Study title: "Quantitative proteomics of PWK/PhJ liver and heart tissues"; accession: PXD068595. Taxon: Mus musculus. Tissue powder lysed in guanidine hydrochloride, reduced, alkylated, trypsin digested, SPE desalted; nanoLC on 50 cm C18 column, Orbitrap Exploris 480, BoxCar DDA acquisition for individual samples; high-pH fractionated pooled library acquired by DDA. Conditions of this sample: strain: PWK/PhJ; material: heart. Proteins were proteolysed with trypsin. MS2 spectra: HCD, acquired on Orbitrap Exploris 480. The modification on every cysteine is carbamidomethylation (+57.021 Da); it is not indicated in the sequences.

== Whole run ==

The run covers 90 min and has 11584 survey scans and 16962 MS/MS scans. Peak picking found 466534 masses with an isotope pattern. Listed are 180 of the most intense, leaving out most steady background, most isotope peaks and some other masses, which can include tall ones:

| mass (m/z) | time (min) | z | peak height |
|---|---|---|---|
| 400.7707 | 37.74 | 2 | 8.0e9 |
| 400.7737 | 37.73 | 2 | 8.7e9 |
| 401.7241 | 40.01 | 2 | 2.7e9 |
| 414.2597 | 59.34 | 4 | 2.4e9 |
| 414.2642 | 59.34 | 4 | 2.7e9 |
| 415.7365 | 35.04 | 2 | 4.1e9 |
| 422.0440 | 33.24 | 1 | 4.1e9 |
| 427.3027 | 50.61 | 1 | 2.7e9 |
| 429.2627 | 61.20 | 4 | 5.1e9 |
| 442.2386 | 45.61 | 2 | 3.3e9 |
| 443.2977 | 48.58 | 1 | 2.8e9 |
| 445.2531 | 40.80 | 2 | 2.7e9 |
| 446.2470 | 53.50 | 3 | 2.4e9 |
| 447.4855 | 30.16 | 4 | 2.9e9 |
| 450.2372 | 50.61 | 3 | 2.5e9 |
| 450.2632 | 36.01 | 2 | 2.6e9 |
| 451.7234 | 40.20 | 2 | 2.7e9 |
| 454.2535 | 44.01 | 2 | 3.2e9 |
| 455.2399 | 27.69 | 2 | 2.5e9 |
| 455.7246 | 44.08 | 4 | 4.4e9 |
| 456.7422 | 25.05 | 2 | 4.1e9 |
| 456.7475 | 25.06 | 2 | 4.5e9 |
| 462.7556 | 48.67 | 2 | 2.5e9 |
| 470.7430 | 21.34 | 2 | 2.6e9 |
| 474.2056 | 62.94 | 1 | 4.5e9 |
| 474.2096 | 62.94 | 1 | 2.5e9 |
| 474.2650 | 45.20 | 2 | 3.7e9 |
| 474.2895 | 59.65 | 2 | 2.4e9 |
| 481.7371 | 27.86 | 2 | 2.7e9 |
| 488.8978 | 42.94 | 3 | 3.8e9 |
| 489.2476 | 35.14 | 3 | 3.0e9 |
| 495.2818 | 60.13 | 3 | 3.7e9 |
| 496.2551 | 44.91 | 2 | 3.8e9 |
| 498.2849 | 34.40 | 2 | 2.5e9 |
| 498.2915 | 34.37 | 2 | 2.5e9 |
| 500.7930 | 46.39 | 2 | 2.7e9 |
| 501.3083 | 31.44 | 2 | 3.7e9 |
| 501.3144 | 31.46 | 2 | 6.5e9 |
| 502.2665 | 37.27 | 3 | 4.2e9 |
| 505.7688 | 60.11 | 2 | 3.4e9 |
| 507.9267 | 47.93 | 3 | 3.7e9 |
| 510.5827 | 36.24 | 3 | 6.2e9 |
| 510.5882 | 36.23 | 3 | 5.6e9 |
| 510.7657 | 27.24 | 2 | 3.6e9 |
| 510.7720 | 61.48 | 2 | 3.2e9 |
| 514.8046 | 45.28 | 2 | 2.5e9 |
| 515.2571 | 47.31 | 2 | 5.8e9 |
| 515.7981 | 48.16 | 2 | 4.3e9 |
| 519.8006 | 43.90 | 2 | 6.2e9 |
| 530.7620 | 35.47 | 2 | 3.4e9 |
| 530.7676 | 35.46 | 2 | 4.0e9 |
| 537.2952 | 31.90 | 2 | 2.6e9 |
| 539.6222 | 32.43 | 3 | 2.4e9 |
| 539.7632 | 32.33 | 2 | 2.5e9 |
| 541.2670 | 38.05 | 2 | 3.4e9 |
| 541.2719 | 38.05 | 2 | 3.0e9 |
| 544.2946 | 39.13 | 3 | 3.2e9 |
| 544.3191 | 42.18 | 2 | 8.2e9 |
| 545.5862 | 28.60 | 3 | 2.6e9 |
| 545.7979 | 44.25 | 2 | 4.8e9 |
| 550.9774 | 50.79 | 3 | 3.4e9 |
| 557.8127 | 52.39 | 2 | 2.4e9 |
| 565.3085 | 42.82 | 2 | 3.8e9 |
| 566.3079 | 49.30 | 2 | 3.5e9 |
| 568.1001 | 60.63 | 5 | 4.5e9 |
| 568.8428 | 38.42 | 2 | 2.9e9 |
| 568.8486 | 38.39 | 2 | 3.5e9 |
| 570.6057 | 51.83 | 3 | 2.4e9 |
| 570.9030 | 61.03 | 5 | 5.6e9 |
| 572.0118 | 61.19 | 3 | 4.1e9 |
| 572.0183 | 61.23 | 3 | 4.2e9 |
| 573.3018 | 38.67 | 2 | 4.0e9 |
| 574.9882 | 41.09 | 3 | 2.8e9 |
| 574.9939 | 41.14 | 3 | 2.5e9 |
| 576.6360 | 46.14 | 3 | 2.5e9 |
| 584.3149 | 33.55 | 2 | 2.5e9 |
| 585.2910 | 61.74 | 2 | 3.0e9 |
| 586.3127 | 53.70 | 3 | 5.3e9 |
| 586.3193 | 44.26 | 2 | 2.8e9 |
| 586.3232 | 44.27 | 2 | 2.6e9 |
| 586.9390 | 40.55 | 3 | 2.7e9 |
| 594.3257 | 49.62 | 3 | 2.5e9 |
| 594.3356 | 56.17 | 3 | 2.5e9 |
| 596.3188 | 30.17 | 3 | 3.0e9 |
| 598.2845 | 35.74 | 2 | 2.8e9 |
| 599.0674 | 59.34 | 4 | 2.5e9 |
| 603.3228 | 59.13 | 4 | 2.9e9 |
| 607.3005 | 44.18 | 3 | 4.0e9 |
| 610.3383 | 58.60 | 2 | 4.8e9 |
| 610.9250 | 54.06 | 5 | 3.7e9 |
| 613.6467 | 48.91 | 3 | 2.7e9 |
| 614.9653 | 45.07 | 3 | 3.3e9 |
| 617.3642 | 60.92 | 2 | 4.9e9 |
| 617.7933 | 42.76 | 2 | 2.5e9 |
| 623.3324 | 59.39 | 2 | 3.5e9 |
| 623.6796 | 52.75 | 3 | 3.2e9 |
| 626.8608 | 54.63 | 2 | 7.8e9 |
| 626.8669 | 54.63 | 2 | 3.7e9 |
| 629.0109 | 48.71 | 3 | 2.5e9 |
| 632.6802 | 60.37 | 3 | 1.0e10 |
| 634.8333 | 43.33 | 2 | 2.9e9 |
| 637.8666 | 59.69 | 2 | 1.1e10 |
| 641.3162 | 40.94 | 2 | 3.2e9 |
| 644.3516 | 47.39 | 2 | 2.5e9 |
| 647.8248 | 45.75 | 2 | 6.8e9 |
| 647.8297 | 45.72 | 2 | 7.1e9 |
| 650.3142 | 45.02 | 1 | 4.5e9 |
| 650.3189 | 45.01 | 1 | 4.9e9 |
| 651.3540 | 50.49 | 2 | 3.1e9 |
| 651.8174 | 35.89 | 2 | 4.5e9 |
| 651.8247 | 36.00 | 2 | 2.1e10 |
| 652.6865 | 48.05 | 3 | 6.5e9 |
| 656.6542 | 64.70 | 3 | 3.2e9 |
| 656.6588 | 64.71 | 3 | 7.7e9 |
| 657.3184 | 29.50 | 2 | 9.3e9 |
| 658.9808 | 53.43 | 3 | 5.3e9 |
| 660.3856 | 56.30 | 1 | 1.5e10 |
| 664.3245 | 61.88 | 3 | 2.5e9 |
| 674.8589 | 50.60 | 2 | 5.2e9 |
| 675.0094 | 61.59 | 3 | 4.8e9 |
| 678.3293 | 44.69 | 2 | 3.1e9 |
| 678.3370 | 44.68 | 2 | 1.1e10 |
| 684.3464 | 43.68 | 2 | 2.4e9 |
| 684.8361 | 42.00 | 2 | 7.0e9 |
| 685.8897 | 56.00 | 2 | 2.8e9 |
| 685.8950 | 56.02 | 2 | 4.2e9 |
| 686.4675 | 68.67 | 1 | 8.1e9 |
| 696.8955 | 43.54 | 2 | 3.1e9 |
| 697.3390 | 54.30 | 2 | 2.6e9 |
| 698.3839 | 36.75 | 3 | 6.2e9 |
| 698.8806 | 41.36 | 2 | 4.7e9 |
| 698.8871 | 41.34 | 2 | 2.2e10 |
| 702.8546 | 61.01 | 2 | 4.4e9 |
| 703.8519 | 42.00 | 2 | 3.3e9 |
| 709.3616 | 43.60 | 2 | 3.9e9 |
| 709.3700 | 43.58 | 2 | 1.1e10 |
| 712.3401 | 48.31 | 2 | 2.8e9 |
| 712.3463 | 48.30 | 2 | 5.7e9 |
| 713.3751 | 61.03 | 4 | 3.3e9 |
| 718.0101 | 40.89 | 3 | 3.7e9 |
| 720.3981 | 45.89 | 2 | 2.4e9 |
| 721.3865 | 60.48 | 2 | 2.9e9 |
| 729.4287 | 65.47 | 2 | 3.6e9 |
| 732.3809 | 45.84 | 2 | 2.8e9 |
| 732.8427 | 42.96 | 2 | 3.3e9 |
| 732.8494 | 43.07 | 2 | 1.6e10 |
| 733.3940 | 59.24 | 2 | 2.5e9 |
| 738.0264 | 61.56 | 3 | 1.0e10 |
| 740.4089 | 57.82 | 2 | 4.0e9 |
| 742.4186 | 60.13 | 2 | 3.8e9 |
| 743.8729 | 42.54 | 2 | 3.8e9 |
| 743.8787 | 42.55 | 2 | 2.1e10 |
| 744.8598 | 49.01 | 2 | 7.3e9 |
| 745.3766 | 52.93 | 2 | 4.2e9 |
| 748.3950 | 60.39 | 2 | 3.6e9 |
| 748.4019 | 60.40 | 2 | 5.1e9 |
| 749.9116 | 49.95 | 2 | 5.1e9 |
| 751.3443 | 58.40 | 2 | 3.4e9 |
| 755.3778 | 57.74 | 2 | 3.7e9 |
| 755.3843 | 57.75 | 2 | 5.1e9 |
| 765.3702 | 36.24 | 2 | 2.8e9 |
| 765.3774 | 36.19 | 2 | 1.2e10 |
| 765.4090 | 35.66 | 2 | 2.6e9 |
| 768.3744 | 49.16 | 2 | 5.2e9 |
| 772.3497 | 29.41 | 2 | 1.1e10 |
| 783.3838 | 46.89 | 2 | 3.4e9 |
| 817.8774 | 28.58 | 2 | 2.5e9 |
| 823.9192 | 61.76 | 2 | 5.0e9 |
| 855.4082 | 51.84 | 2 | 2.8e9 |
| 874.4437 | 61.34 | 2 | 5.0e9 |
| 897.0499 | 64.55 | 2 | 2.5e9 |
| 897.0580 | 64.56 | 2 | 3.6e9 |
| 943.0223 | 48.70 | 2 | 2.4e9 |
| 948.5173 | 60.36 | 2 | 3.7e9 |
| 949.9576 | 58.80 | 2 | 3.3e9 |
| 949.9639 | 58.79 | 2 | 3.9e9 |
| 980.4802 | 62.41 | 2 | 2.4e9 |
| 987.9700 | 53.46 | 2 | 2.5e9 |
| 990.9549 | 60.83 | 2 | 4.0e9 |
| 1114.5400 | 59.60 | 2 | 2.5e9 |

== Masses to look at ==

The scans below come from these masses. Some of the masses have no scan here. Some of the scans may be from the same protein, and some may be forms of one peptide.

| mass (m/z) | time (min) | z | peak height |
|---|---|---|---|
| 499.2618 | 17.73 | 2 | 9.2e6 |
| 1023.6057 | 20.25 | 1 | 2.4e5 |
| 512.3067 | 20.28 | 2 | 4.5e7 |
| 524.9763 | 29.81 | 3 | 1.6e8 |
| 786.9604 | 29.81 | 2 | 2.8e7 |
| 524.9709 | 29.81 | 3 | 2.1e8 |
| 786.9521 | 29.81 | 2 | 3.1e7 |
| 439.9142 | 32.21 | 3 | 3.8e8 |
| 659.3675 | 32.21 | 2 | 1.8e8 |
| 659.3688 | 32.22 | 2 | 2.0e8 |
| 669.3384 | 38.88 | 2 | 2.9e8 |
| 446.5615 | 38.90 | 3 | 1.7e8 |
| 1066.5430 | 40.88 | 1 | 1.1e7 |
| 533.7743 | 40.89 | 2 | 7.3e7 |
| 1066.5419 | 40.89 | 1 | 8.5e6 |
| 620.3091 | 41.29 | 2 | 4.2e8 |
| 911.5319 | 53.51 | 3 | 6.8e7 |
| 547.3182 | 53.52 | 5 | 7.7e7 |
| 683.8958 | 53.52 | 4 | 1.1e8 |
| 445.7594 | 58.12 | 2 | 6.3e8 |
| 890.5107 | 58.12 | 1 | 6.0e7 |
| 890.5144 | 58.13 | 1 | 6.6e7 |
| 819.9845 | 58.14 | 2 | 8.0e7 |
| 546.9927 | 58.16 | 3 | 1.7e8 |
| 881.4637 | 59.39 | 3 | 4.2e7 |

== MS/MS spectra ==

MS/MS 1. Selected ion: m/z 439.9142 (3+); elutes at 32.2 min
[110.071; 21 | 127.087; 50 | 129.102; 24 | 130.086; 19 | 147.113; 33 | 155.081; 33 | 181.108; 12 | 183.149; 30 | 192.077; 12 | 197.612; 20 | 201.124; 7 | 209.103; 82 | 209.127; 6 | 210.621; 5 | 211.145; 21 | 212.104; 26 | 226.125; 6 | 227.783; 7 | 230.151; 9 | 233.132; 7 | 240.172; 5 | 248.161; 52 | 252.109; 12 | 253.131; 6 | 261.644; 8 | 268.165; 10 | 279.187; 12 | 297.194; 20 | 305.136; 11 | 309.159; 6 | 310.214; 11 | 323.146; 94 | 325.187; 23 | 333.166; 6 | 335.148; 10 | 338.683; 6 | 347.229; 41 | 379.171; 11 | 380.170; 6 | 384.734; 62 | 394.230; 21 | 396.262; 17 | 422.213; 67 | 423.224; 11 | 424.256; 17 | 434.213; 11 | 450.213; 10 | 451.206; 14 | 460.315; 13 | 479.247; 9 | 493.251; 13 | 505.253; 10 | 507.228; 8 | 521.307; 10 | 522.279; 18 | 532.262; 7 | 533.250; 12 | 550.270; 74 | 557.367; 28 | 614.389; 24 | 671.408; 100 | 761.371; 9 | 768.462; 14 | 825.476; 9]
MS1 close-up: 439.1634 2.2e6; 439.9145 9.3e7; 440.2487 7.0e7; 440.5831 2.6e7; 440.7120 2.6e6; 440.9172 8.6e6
Interpretation: AHNVAGPGGPIVTK
Posterior probability: 99%
Source protein: Myosin-binding protein C, cardiac-type (Mybpc3, O70468)
Annotation: 110.071 (imm(H)); 127.087 (internal GP-CO); 129.102 (y1-H2O); 130.086 (y1-NH3); 147.113 (y1); 155.081 (internal GP); 181.108 (a2); 183.149 (internal PI-CO); 201.124 (internal VT); 209.103 (b2); 211.145 (internal PI); 212.104 (internal GPG); 230.151 (y2-H2O); 248.161 (y2); 252.109 (internal HN); 268.165 (internal GPI); 279.187 (y5^2+); 305.136 (b3-H2O); 310.214 (internal PIV); 323.146 (b3); 325.187 (internal VAGP); 347.229 (y3); 384.734 (y8^2+); 422.213 (b4); 460.315 (y4); 493.251 (b5); 521.307 (internal PGGPIV); 522.279 (a6); 532.262 (b6-H2O); 533.250 (b6-NH3); 550.270 (b6); 557.367 (y5); 614.389 (y6); 671.408 (y7); 761.371 (b9); 768.462 (y8); 825.476 (y9)

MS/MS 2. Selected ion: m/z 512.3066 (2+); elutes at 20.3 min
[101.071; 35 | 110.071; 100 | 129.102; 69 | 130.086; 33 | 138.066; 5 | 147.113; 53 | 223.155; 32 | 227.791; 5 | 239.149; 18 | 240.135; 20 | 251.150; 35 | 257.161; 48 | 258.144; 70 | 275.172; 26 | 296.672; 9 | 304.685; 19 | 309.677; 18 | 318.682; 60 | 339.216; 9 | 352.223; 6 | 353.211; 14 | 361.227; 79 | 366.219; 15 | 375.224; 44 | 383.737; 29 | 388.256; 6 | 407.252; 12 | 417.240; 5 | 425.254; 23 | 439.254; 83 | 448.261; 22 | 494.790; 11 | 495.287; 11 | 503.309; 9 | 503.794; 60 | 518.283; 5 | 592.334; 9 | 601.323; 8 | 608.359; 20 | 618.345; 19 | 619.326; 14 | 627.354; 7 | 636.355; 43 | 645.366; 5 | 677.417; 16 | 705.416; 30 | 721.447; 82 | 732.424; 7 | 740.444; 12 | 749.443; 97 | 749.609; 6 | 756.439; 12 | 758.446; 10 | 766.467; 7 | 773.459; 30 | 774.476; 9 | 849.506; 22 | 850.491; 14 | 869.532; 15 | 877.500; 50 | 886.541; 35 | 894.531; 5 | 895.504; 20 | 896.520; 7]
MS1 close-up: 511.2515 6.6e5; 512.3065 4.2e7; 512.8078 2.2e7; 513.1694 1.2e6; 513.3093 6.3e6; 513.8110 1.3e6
Interpretation: HLRQTIQK
Posterior probability: 99%
Source protein: Myosin-binding protein C, cardiac-type (Mybpc3, O70468)
Annotation: 101.071 (imm(Q)); 110.071 (imm(H)); 129.102 (y1-H2O); 130.086 (y1-NH3); 147.113 (y1); 223.155 (a2); 251.150 (b2); 257.161 (y2-H2O); 258.144 (y2-NH3); 275.172 (y2); 309.677 (b5-H2O^2+); 318.682 (b5^2+); 366.219 (b6-H2O^2+); 375.224 (b6^2+); 388.256 (y3); 407.252 (b3); 439.254 (b7^2+); 503.794 (precursor-NH3^2+); 518.283 (b4-NH3); 608.359 (a5); 618.345 (b5-H2O); 619.326 (b5-NH3); 636.355 (b5); 721.447 (a6); 749.443 (b6); 756.439 (y6-NH3); 773.459 (y6); 849.506 (a7); 877.500 (b7); 886.541 (y7)

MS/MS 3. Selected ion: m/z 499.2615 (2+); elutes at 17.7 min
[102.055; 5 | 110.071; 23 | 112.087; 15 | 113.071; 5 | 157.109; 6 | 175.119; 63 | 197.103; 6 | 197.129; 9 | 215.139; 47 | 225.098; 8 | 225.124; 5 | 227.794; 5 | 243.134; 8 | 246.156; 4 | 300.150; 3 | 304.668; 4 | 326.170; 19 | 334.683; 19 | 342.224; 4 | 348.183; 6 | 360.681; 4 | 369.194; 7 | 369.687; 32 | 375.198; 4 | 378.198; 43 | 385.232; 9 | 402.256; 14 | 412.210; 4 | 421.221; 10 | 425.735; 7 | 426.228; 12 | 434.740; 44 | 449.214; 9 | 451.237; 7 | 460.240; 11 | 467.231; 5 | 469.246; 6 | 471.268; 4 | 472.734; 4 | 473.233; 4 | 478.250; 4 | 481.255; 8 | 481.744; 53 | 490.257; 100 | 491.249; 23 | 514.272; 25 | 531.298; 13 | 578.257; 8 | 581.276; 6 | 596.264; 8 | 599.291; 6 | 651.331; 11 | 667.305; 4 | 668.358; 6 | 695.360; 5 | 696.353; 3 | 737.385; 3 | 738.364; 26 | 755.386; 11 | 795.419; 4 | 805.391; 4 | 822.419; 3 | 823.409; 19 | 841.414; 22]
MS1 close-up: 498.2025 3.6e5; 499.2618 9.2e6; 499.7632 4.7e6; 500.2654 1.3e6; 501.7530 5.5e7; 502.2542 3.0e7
Interpretation: ELSHEARR
Posterior probability: 99%
Source protein: Myosin-binding protein C, cardiac-type (Mybpc3, O70468)
Annotation: 102.055 (a1); 110.071 (imm(H)); 112.087 (imm(R-NH3)); 157.109 (y1-H2O); 175.119 (y1); 197.103 (internal SH-CO); 215.139 (a2); 225.098 (internal SH); 225.124 (b2-H2O); 243.134 (b2); 326.170 (y5-NH3^2+); 334.683 (y5^2+); 369.194 (y6-H2O^2+); 369.687 (y6-NH3^2+); 378.198 (y6^2+); 385.232 (y3-NH3); 402.256 (y3); 412.210 (b7^2+); 425.735 (y7-H2O^2+); 426.228 (y7-NH3^2+); 434.740 (y7^2+); 449.214 (b4-H2O); 490.257 (precursor-H2O^2+); 514.272 (y4-NH3); 531.298 (y4); 578.257 (b5-H2O); 596.264 (b5); 651.331 (y5-NH3); 667.305 (b6); 668.358 (y5); 737.385 (y6-H2O); 738.364 (y6-NH3); 755.386 (y6); 805.391 (b7-H2O); 823.409 (b7)

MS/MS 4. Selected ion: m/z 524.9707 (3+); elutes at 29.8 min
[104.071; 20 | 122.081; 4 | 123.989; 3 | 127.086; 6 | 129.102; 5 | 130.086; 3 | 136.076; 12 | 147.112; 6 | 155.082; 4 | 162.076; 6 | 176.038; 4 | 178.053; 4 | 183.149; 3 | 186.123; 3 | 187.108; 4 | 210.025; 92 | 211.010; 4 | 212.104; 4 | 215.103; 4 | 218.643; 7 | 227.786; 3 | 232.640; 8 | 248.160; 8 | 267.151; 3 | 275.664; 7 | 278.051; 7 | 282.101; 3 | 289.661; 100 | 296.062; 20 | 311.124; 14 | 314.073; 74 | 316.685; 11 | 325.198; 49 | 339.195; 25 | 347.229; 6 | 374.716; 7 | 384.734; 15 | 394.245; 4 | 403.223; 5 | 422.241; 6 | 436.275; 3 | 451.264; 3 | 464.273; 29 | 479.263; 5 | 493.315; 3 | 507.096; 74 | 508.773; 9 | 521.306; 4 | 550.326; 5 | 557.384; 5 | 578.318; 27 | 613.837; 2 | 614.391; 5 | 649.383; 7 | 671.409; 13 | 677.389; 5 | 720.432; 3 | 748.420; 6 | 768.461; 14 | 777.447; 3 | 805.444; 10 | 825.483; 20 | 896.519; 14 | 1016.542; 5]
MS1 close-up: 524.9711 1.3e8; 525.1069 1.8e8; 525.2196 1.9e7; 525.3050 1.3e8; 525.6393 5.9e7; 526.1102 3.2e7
Compared with scan 1, this peptide measures about 255.17 Da heavier. The peaks in common include scan 1's y1, y2, y3, y6, y7, y8, y8^2+ and y9. Shifted by that mass: that scan's b2 to 464.273 (b4 here), b3 to 578.318 (b5 here), b4 to 677.389 (b6 here), b5 to 748.420 (b7 here), b6 to 805.444 (b8 here).
Interpretation: VRAHNVAGPGGPIVTK
Posterior probability: 99%
Source protein: Myosin-binding protein C, cardiac-type (Mybpc3, O70468)
Annotation: 127.086 (internal GP-CO); 129.102 (y1-H2O); 130.086 (y1-NH3); 147.112 (y1); 155.082 (internal GP); 212.104 (internal GPG); 232.640 (b4^2+); 248.160 (y2); 289.661 (b5^2+); 339.195 (b6^2+); 347.229 (y3); 374.716 (b7^2+); 384.734 (y8^2+); 403.223 (b8^2+); 422.241 (internal PGGPI); 436.275 (a4); 464.273 (b4); 508.773 (b11^2+); 521.306 (internal PGGPIV); 578.318 (b5); 613.837 (b13^2+); 614.391 (y6); 671.409 (y7); 677.389 (b6); 748.420 (b7); 768.461 (y8); 777.447 (a8); 805.444 (b8); 825.483 (y9); 896.519 (y10); 1016.542 (b11)

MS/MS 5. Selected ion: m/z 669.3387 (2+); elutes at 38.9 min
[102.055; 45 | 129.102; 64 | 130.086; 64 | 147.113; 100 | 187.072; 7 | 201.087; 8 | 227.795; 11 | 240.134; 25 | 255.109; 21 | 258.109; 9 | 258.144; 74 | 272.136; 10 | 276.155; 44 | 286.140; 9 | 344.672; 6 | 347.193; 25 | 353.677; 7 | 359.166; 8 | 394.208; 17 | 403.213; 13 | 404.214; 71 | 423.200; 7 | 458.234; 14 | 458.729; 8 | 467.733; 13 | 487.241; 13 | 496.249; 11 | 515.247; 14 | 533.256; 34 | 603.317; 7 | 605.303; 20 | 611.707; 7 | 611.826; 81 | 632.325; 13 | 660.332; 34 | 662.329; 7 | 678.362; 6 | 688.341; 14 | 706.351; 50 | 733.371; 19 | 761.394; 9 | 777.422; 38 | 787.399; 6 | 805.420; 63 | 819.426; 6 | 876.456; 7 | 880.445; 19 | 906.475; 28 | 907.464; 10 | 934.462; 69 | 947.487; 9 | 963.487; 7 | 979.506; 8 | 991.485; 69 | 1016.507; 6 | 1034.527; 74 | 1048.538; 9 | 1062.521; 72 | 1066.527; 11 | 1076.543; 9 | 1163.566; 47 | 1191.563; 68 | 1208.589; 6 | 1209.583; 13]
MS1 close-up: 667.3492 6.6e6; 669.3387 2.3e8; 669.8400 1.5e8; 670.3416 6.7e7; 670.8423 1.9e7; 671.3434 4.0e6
Interpretation: DRSVFTVEGAEK
Posterior probability: 99%
Source protein: Myosin-binding protein C, cardiac-type (Mybpc3, O70468)
Annotation: 102.055 (imm(E)); 129.102 (y1-H2O); 130.086 (y1-NH3); 147.113 (y1); 187.072 (internal EG); 201.087 (internal AE); 255.109 (b2-NH3); 258.109 (internal EGA); 258.144 (y2-H2O); 272.136 (b2); 276.155 (y2); 286.140 (internal VEG); 344.672 (b6-H2O^2+); 347.193 (y3); 353.677 (b6^2+); 359.166 (b3); 394.208 (b7-H2O^2+); 403.213 (b7^2+); 404.214 (y4); 458.234 (b4); 458.729 (b8-H2O^2+); 467.733 (b8^2+); 487.241 (b9-H2O^2+); 496.249 (b9^2+); 515.247 (y5-H2O); 533.256 (y5); 603.317 (y11-NH3^2+); 605.303 (b5); 611.826 (y11^2+); 632.325 (y6); 660.332 (precursor-H2O^2+); 688.341 (b6-H2O); 706.351 (b6); 733.371 (y7); 777.422 (a7); 805.420 (b7); 880.445 (y8); 934.462 (b8); 963.487 (a9); 979.506 (y9); 991.485 (b9); 1034.527 (a10); 1048.538 (y10-H2O); 1062.521 (b10); 1163.566 (a11); 1191.563 (b11)

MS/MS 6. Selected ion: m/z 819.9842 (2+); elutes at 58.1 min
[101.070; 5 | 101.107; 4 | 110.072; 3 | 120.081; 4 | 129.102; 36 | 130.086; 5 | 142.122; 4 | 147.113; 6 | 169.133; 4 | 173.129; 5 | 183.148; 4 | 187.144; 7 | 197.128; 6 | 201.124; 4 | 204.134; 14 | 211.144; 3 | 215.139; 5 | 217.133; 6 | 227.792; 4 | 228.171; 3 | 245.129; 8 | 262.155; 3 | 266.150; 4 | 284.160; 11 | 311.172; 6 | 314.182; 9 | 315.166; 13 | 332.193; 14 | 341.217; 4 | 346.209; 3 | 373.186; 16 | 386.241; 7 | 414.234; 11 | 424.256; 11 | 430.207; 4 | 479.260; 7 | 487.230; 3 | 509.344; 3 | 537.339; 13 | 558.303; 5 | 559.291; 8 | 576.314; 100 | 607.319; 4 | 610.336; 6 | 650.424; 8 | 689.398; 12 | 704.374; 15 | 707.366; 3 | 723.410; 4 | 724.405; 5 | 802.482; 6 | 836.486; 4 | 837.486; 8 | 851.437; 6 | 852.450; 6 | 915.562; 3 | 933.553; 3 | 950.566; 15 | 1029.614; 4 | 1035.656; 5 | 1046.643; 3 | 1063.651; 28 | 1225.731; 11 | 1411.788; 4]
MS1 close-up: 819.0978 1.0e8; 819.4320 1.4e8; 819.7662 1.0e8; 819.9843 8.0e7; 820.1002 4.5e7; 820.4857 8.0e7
Interpretation: KVGEPVNLLIPFQGK
Posterior probability: 99%
Source protein: Myosin-binding protein C, cardiac-type (Mybpc3, O70468)
Annotation: 101.070 (imm(Q)); 101.107 (a1); 120.081 (imm(F)); 129.102 (y1-H2O); 130.086 (y1-NH3); 147.113 (y1); 169.133 (internal PV-CO); 197.128 (internal PV); 204.134 (y2); 211.144 (b2-NH3); 217.133 (internal PF-CO); 228.171 (b2); 245.129 (internal PF); 311.172 (internal PVN); 314.182 (y3-H2O); 315.166 (y3-NH3); 332.193 (y3); 341.217 (internal NLL); 373.186 (internal PFQ); 386.241 (a4); 414.234 (b4); 424.256 (internal PVNL); 430.207 (internal PFQG); 479.260 (y4); 537.339 (internal PVNLL); 559.291 (y5-NH3); 576.314 (y5); 650.424 (internal PVNLLI); 689.398 (y6); 707.366 (b7-NH3); 724.405 (b7); 802.482 (y7); 837.486 (b8); 915.562 (y8); 950.566 (b9); 1029.614 (y9); 1035.656 (a10); 1063.651 (b10); 1225.731 (y11); 1411.788 (y13)

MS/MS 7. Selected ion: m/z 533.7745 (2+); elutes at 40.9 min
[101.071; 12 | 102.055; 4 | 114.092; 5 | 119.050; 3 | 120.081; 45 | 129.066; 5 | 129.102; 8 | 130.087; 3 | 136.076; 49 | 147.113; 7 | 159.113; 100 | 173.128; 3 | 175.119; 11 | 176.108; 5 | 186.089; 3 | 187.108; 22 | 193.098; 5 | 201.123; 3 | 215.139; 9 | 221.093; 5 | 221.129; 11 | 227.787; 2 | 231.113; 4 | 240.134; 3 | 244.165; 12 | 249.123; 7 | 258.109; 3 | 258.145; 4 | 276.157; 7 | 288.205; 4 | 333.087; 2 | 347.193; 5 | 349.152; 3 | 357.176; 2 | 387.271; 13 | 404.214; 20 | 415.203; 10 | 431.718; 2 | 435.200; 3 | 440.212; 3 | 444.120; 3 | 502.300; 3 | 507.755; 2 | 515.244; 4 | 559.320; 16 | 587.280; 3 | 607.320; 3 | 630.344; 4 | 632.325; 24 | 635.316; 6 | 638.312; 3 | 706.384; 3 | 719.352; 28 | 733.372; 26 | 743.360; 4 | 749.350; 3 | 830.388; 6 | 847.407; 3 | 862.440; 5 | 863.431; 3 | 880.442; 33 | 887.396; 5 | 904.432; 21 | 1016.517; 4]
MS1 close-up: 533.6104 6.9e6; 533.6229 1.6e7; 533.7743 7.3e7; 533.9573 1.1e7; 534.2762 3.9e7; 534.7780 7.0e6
Against scan 5, the neutral mass is about 271.13 Da lighter. Recurring here: scan 5's y1, y2, y3, y4, y6, y7 and y8. Shifted by that mass: scan 5's b4 to 187.108 (b2 here).
Interpretation: SVFTVEGAEK
Posterior probability: 99%
Source protein: Myosin-binding protein C, cardiac-type (Mybpc3, O70468)
Annotation: 101.071 (internal GA-CO); 102.055 (imm(E)); 120.081 (imm(F)); 129.066 (internal GA); 129.102 (y1-H2O); 130.087 (y1-NH3); 147.113 (y1); 159.113 (a2); 173.128 (internal TV-CO); 187.108 (b2); 201.123 (internal TV); 221.129 (internal FT-CO); 231.113 (internal FT-H2O); 249.123 (internal FT); 258.109 (internal EGA); 258.145 (y2-H2O); 276.157 (y2); 347.193 (y3); 357.176 (internal VEGA); 404.214 (y4); 431.718 (y8-H2O^2+); 515.244 (y5-H2O); 632.325 (y6); 733.372 (y7); 880.442 (y8)

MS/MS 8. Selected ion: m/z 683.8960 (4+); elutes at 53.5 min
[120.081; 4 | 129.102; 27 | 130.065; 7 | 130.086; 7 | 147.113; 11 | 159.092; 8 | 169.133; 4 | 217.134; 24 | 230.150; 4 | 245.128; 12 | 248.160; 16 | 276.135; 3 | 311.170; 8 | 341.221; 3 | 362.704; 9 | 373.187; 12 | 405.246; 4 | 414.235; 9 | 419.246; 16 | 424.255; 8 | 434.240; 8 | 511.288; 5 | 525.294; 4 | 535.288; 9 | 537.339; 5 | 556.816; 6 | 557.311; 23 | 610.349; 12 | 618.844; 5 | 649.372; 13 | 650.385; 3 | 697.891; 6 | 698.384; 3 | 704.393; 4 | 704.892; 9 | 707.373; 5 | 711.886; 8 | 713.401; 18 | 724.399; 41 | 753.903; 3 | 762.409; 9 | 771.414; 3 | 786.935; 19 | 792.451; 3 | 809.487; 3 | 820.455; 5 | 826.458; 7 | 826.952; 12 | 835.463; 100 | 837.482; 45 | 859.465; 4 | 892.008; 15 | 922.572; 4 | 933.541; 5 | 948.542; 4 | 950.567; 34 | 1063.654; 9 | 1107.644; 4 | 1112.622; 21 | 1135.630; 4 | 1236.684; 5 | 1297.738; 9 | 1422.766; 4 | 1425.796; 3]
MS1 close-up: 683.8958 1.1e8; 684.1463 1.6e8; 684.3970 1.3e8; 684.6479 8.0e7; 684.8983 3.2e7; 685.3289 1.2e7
Relative to scan 6, the neutral mass is about 1093.60 Da heavier. Recurring here: scan 6's b4, b7, b8, b9, b10 and y1. Shifted by that mass: scan 6's y2 to 1297.738 (y11 here), y3 to 1425.796 (y12 here).
Interpretation: KVGEPVNLLIPFQGKPRPQVTWTK
Posterior probability: 99%
Source protein: Myosin-binding protein C, cardiac-type (Mybpc3, O70468)
Annotation: 120.081 (imm(F)); 129.102 (y1-H2O); 130.086 (y1-NH3); 147.113 (y1); 159.092 (imm(W)); 217.134 (internal PF-CO); 230.150 (y2-H2O); 245.128 (internal PF); 248.160 (y2); 276.135 (internal FQ); 311.170 (internal PVN); 341.221 (internal NLL); 362.704 (b7^2+); 373.187 (internal PFQ); 414.235 (b4); 419.246 (b8^2+); 424.255 (internal PVNL); 434.240 (y3); 511.288 (b5); 535.288 (y4); 537.339 (internal PVNLL); 556.816 (y9^2+); 557.311 (y14^3+); 649.372 (y11^2+); 704.393 (y12-H2O^2+); 704.892 (y12-NH3^2+); 707.373 (b7-NH3); 713.401 (y12^2+); 724.399 (b7); 762.409 (y6); 786.935 (y13^2+); 809.487 (a8); 820.455 (b8-NH3); 826.458 (y14-H2O^2+); 826.952 (y14-NH3^2+); 835.463 (y14^2+); 837.482 (b8); 859.465 (y7); 892.008 (y15^2+); 922.572 (a9); 933.541 (b9-NH3); 948.542 (y16^2+); 950.567 (b9); 1063.654 (b10); 1112.622 (y9); 1297.738 (y11); 1425.796 (y12)

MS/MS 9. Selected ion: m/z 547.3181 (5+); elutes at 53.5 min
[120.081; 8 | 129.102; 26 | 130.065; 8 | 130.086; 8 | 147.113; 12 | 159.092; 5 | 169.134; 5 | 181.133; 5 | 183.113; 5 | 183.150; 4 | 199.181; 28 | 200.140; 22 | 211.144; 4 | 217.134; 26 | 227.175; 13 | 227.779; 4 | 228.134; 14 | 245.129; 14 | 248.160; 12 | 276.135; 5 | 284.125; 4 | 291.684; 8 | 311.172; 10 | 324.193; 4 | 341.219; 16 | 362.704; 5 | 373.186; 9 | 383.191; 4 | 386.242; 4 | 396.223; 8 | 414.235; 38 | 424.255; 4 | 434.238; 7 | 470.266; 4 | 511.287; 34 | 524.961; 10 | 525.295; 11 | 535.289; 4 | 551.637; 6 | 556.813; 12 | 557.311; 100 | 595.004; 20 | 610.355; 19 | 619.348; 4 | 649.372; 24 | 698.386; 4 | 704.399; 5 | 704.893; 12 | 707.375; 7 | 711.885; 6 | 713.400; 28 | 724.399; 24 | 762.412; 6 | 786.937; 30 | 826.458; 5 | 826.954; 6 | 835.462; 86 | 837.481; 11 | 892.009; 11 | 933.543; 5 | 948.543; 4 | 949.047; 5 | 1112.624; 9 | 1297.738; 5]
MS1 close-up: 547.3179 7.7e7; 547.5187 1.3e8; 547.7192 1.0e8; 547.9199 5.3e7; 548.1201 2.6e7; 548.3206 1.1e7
The same neutral mass as scan 8, at another charge and at about the same time. Shared peaks include that scan's y11, y11^2+, y12^2+, y13^2+, y14^2+, y14^3+, y15^2+ and y16^2+.
Interpretation: KVGEPVNLLIPFQGKPRPQVTWTK
Posterior probability: 99%
Source protein: Myosin-binding protein C, cardiac-type (Mybpc3, O70468)
Annotation: 120.081 (imm(F)); 129.102 (y1-H2O); 130.086 (y1-NH3); 147.113 (y1); 159.092 (imm(W)); 199.181 (internal LL-CO); 200.140 (internal NL-CO); 211.144 (b2-NH3); 217.134 (internal PF-CO); 227.175 (internal LL); 228.134 (internal NL); 245.129 (internal PF); 248.160 (y2); 276.135 (internal FQ); 284.125 (internal GEP); 311.172 (internal PVN); 341.219 (internal NLL); 362.704 (b7^2+); 373.186 (internal PFQ); 383.191 (internal VGEP); 386.242 (a4); 396.223 (b4-H2O); 414.235 (b4); 424.255 (internal PVNL); 434.238 (y3); 511.287 (b5); 524.961 (y13^3+); 525.295 (y13^3+ 13C); 535.289 (y4); 556.813 (y9^2+); 557.311 (y14^3+); 595.004 (y15^3+); 610.355 (b6); 649.372 (y11^2+); 704.399 (y12-H2O^2+); 704.893 (y12-NH3^2+); 707.375 (b7-NH3); 713.400 (y12^2+); 724.399 (b7); 762.412 (y6); 786.937 (y13^2+); 826.458 (y14-H2O^2+); 826.954 (y14-NH3^2+); 835.462 (y14^2+); 837.481 (b8); 892.009 (y15^2+); 933.543 (b9-NH3); 948.543 (y16^2+); 949.047 (y16^2+ 13C); 1112.624 (y9); 1297.738 (y11)

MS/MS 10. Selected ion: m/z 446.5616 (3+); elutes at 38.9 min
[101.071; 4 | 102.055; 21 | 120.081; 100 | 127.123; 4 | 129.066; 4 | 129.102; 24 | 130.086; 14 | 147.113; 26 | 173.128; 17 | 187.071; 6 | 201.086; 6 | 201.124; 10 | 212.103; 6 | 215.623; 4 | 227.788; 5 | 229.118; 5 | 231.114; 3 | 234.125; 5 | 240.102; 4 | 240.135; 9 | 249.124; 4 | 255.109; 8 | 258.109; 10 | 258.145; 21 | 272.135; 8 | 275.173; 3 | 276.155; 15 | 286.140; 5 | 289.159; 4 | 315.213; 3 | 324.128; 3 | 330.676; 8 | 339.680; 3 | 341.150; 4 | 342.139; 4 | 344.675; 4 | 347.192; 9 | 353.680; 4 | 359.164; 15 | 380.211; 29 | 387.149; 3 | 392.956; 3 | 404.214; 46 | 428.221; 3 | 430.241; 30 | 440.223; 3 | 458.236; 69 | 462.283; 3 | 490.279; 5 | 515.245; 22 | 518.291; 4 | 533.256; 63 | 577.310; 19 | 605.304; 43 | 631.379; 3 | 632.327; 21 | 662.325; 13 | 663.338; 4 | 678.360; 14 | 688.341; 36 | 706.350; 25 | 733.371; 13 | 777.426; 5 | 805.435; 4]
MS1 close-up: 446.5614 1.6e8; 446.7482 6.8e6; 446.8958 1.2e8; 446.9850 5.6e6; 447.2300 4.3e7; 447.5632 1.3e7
Same neutral mass as scan 5, in a different charge state and at about the same time. The peaks in common include scan 5's b6^2+, y1, y2, y3, y4, y5, y6 and y7.
Interpretation: DRSVFTVEGAEK
Posterior probability: 99%
Source protein: Myosin-binding protein C, cardiac-type (Mybpc3, O70468)
Annotation: 101.071 (internal GA-CO); 102.055 (imm(E)); 120.081 (imm(F)); 129.066 (internal GA); 129.102 (y1-H2O); 130.086 (y1-NH3); 147.113 (y1); 173.128 (internal TV-CO); 187.071 (internal EG); 201.086 (internal AE); 201.124 (internal TV); 229.118 (internal VE); 231.114 (internal FT-H2O); 249.124 (internal FT); 255.109 (b2-NH3); 258.109 (internal EGA); 258.145 (y2-H2O); 272.135 (b2); 276.155 (y2); 286.140 (internal VEG); 342.139 (b3-NH3); 344.675 (b6-H2O^2+); 347.192 (y3); 353.680 (b6^2+); 359.164 (b3); 387.149 (internal EGAE); 404.214 (y4); 430.241 (a4); 440.223 (b4-H2O); 458.236 (b4); 490.279 (internal RSVF); 515.245 (y5-H2O); 533.256 (y5); 577.310 (a5); 605.304 (b5); 632.327 (y6); 678.360 (a6); 688.341 (b6-H2O); 706.350 (b6); 733.371 (y7)

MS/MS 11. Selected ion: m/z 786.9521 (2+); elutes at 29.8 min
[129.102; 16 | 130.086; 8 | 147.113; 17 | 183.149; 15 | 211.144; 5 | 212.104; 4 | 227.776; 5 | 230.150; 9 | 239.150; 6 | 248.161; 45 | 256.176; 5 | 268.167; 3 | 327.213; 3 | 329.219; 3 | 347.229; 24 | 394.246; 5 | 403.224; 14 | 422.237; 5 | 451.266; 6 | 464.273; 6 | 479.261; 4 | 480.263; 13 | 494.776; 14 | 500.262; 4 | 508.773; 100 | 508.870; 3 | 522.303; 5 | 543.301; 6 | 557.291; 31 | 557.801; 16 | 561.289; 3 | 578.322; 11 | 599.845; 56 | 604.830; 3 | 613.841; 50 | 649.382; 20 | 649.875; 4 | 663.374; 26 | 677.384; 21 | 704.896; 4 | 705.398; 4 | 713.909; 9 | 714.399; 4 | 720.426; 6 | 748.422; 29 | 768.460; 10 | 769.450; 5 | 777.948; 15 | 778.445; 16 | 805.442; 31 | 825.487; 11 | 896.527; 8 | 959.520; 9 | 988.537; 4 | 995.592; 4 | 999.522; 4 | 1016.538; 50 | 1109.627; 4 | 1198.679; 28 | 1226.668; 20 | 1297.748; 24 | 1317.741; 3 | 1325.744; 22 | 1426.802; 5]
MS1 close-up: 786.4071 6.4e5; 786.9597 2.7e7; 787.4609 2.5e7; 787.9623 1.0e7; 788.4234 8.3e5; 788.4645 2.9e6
Same neutral mass as scan 4, in a different charge state and at about the same time. Recurring here: scan 4's b11^2+, b13^2+, y1, y2, y3, y8, y9 and y10.
Interpretation: VRAHNVAGPGGPIVTK
Posterior probability: 99%
Source protein: Myosin-binding protein C, cardiac-type (Mybpc3, O70468)
Annotation: 129.102 (y1-H2O); 130.086 (y1-NH3); 147.113 (y1); 183.149 (internal PI-CO); 211.144 (internal PI); 212.104 (internal GPG); 230.150 (y2-H2O); 239.150 (b2-NH3); 248.161 (y2); 256.176 (b2); 268.167 (internal GPI); 327.213 (b3); 329.219 (y3-H2O); 347.229 (y3); 403.224 (b8^2+); 422.237 (internal PGGPI); 464.273 (b4); 480.263 (b10^2+); 500.262 (b11-NH3^2+); 508.773 (b11^2+); 557.291 (b12^2+); 561.289 (b5-NH3); 578.322 (b5); 604.830 (b13-H2O^2+); 613.841 (b13^2+); 663.374 (b14^2+); 677.384 (b6); 704.896 (b15-H2O^2+); 705.398 (b15-H2O^2+ 13C); 713.909 (b15^2+); 720.426 (a7); 748.422 (b7); 768.460 (y8); 777.948 (precursor-H2O^2+); 778.445 (precursor-NH3^2+); 805.442 (b8); 825.487 (y9); 896.527 (y10); 959.520 (b10); 995.592 (y11); 999.522 (b11-NH3); 1016.538 (b11); 1109.627 (y12); 1198.679 (a13); 1226.668 (b13); 1297.748 (a14); 1317.741 (y14); 1325.744 (b14); 1426.802 (b15)

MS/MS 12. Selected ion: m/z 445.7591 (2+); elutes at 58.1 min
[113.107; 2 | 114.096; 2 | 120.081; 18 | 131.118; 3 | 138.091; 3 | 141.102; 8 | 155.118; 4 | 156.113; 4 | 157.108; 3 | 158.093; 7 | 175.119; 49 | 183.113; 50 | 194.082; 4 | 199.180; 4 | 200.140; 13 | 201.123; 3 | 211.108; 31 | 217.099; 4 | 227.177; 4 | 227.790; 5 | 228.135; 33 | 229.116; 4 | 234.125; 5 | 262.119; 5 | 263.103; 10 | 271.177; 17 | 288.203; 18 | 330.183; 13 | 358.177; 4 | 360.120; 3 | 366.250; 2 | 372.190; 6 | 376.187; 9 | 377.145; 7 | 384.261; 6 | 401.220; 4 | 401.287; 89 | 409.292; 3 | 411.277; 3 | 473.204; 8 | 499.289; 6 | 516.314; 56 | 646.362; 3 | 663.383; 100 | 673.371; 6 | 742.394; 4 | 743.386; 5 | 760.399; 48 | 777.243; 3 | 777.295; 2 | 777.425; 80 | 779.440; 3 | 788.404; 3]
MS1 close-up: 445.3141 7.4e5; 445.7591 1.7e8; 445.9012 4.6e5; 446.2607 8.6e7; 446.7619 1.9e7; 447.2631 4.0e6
Interpretation: LNFDLLR
Posterior probability: 99%
Source protein: Myosin-binding protein C, cardiac-type (Mybpc3, O70468)
Annotation: 120.081 (imm(F)); 157.108 (y1-H2O); 158.093 (y1-NH3); 175.119 (y1); 199.180 (internal LL-CO); 200.140 (a2); 201.123 (internal DL-CO); 211.108 (b2-NH3); 227.177 (internal LL); 228.135 (b2); 229.116 (internal DL); 234.125 (internal NF-CO); 262.119 (internal NF); 263.103 (internal FD); 271.177 (y2-NH3); 288.203 (y2); 358.177 (b3-NH3); 376.187 (internal FDL); 377.145 (internal NFD); 384.261 (y3-NH3); 401.287 (y3); 473.204 (b4-NH3); 499.289 (y4-NH3); 516.314 (y4); 646.362 (y5-NH3); 663.383 (y5); 760.399 (y6-NH3); 777.425 (y6)

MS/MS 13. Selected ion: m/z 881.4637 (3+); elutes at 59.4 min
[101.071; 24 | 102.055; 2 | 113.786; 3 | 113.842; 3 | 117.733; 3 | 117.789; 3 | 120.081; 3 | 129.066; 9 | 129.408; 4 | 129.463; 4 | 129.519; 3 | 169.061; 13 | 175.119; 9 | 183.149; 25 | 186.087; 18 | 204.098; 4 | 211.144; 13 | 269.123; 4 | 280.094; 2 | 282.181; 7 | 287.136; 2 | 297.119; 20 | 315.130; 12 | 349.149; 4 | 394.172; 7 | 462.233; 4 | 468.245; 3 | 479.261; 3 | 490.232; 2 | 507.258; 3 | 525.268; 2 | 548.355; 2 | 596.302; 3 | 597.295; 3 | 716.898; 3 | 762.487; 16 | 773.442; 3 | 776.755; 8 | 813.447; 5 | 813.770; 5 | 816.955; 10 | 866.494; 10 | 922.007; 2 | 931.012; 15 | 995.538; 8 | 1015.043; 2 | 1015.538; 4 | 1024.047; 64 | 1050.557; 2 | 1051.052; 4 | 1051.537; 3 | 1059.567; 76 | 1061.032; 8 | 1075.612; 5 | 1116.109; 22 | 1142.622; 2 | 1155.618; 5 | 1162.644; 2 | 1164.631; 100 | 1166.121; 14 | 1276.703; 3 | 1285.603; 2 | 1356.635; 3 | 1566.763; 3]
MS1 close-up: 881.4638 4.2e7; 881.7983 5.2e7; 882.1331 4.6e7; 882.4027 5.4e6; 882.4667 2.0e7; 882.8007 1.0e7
Interpretation: EGQPLAGEEVSIRNSPTDTILFIR
Posterior probability: 99%
Source protein: Myosin-binding protein C, cardiac-type (Mybpc3, O70468)
Annotation: 101.071 (imm(Q)); 102.055 (a1); 120.081 (imm(F)); 129.066 (internal AG); 169.061 (b2-H2O); 175.119 (y1); 183.149 (internal PL-CO); 186.087 (internal GQ); 211.144 (internal PL); 282.181 (internal PLA); 287.136 (a3); 297.119 (b3-H2O); 315.130 (b3); 394.172 (b4-H2O); 468.245 (internal PLAGE); 507.258 (b5-H2O); 525.268 (b5); 548.355 (y4); 596.302 (b6); 716.898 (y12^2+); 762.487 (y6); 773.442 (y13^2+); 776.755 (y21^3+); 816.955 (y14^2+); 866.494 (y15^2+); 922.007 (y16-H2O^2+); 931.012 (y16^2+); 995.538 (y17^2+); 1015.043 (y18-H2O^2+); 1015.538 (y18-NH3^2+); 1024.047 (y18^2+); 1050.557 (y19-H2O^2+); 1051.052 (y19-NH3^2+); 1059.567 (y19^2+); 1075.612 (y9); 1116.109 (y20^2+); 1155.618 (y21-H2O^2+); 1162.644 (y10); 1164.631 (y21^2+); 1276.703 (y11)

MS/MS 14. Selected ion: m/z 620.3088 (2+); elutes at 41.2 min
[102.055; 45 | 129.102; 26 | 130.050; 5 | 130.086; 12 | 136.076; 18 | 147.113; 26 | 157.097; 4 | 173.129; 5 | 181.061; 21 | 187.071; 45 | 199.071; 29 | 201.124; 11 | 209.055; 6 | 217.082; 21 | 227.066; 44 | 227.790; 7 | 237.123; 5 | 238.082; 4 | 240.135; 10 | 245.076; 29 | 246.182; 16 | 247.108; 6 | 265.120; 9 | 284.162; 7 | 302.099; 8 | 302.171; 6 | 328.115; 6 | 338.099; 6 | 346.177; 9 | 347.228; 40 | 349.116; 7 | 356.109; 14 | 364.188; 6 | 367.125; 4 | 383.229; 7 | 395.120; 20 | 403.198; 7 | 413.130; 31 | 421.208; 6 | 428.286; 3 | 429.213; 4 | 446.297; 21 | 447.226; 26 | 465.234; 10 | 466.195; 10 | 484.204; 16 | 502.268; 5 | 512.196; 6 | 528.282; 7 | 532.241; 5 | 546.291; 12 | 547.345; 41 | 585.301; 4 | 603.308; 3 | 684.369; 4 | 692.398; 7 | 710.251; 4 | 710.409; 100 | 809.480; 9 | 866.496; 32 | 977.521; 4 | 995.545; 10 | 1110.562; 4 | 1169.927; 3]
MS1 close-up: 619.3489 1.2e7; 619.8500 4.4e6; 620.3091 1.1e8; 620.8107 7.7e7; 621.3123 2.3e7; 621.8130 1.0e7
Interpretation: EDEGVYTVTVK
Posterior probability: 99%
Source protein: Myosin-binding protein C, cardiac-type (Mybpc3, O70468)
Annotation: 102.055 (a1); 129.102 (y1-H2O); 130.086 (y1-NH3); 136.076 (imm(Y)); 147.113 (y1); 157.097 (internal GV); 173.129 (internal TV-CO); 187.071 (internal EG); 201.124 (internal TV); 217.082 (a2); 227.066 (b2-H2O); 237.123 (internal YT-CO); 245.076 (b2); 246.182 (y2); 247.108 (internal YT-H2O); 265.120 (internal YT); 284.162 (internal TVT-H2O); 302.099 (internal DEG); 302.171 (internal TVT); 346.177 (internal VYT-H2O); 347.228 (y3); 356.109 (b3-H2O); 364.188 (internal VYT); 413.130 (b4-H2O); 421.208 (internal GVYT); 428.286 (y4-H2O); 446.297 (y4); 465.234 (internal YTVT); 512.196 (b5-H2O); 547.345 (y5); 692.398 (y6-H2O); 710.409 (y6); 809.480 (y7); 866.496 (y8); 977.521 (y9-H2O); 995.545 (y9); 1110.562 (y10)

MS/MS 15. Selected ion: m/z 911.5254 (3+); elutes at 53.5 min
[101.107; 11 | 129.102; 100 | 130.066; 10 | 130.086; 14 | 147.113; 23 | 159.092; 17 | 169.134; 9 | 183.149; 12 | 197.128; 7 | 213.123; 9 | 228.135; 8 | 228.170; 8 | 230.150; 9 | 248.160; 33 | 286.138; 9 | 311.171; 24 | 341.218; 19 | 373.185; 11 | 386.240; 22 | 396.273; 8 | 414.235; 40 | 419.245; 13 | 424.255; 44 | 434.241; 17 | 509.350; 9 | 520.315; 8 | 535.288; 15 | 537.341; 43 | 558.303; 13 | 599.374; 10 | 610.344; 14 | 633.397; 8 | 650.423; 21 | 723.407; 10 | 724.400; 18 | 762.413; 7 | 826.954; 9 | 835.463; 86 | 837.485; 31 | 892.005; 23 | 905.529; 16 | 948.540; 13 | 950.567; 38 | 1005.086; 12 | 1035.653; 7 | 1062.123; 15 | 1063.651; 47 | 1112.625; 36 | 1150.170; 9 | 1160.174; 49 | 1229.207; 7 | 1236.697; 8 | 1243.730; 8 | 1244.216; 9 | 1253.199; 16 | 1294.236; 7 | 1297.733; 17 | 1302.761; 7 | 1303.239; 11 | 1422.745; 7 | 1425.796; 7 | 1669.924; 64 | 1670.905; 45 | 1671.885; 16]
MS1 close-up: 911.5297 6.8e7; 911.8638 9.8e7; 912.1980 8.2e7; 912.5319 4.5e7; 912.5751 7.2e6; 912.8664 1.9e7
Same neutral mass as scan 9, in a different charge state and at about the same time. Shared peaks include that scan's y3, y4, y6, y9, y11, y14^2+, y15^2+ and y16^2+.
Interpretation: KVGEPVNLLIPFQGKPRPQVTWTK
Posterior probability: 99%
Source protein: Myosin-binding protein C, cardiac-type (Mybpc3, O70468)
Annotation: 101.107 (a1); 129.102 (y1-H2O); 130.086 (y1-NH3); 147.113 (y1); 159.092 (imm(W)); 169.134 (internal PV-CO); 197.128 (internal PV); 228.135 (internal NL); 228.170 (b2); 230.150 (y2-H2O); 248.160 (y2); 286.138 (internal VGE); 311.171 (internal PVN); 341.218 (internal NLL); 373.185 (internal PFQ); 386.240 (a4); 414.235 (b4); 419.245 (b8^2+); 424.255 (internal PVNL); 434.241 (y3); 535.288 (y4); 537.341 (internal PVNLL); 558.303 (internal PFQGK); 650.423 (internal PVNLLI); 724.400 (b7); 762.413 (y6); 826.954 (y14-NH3^2+); 835.463 (y14^2+); 837.485 (b8); 892.005 (y15^2+); 905.529 (precursor-H2O^3+); 948.540 (y16^2+); 950.567 (b9); 1005.086 (y17^2+); 1035.653 (a10); 1063.651 (b10); 1112.625 (y9); 1150.170 (b21^2+); 1160.174 (y20^2+); 1253.199 (y22^2+); 1294.236 (y23-NH3^2+); 1297.733 (y11); 1425.796 (y12); 1669.924 (y14)

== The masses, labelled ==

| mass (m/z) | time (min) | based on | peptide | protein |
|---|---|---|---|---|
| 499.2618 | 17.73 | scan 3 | ELSHEARR | Mybpc3 |
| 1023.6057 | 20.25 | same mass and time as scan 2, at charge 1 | HLRQTIQK | Mybpc3 |
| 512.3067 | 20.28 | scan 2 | HLRQTIQK | Mybpc3 |
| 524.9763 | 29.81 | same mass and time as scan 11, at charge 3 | VRAHNVAGPGGPIVTK | Mybpc3 |
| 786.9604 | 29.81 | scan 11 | VRAHNVAGPGGPIVTK | Mybpc3 |
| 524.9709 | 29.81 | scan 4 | VRAHNVAGPGGPIVTK | Mybpc3 |
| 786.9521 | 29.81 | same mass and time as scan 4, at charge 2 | VRAHNVAGPGGPIVTK | Mybpc3 |
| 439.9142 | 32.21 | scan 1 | AHNVAGPGGPIVTK | Mybpc3 |
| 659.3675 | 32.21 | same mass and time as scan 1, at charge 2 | AHNVAGPGGPIVTK | Mybpc3 |
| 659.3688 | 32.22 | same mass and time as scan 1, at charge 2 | AHNVAGPGGPIVTK | Mybpc3 |
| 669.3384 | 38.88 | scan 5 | DRSVFTVEGAEK | Mybpc3 |
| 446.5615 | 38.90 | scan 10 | DRSVFTVEGAEK | Mybpc3 |
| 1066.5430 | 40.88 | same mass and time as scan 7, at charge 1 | SVFTVEGAEK | Mybpc3 |
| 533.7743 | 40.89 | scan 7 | SVFTVEGAEK | Mybpc3 |
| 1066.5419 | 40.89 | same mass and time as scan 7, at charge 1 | SVFTVEGAEK | Mybpc3 |
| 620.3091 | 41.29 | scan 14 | EDEGVYTVTVK | Mybpc3 |
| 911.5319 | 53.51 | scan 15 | KVGEPVNLLIPFQGKPRPQVTWTK | Mybpc3 |
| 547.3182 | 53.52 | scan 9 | KVGEPVNLLIPFQGKPRPQVTWTK | Mybpc3 |
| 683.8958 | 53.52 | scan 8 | KVGEPVNLLIPFQGKPRPQVTWTK | Mybpc3 |
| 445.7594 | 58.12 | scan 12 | LNFDLLR | Mybpc3 |
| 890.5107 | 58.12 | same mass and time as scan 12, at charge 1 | LNFDLLR | Mybpc3 |
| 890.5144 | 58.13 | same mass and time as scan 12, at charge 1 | LNFDLLR | Mybpc3 |
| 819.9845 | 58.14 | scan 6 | KVGEPVNLLIPFQGK | Mybpc3 |
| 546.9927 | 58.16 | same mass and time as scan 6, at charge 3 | KVGEPVNLLIPFQGK | Mybpc3 |
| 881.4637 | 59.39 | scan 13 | EGQPLAGEEVSIRNSPTDTILFIR | Mybpc3 |

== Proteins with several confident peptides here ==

- Scans 1, 2, 3, 4, 5, 6, 7, 8, 9, 10, 11, 12, 13, 14 and 15: 11 peptides of Myosin-binding protein C, cardiac-type (Mybpc3, O70468). These scans cover residues 728-750, 817-831, 940-955 and 974-1029 of its 1270 residues.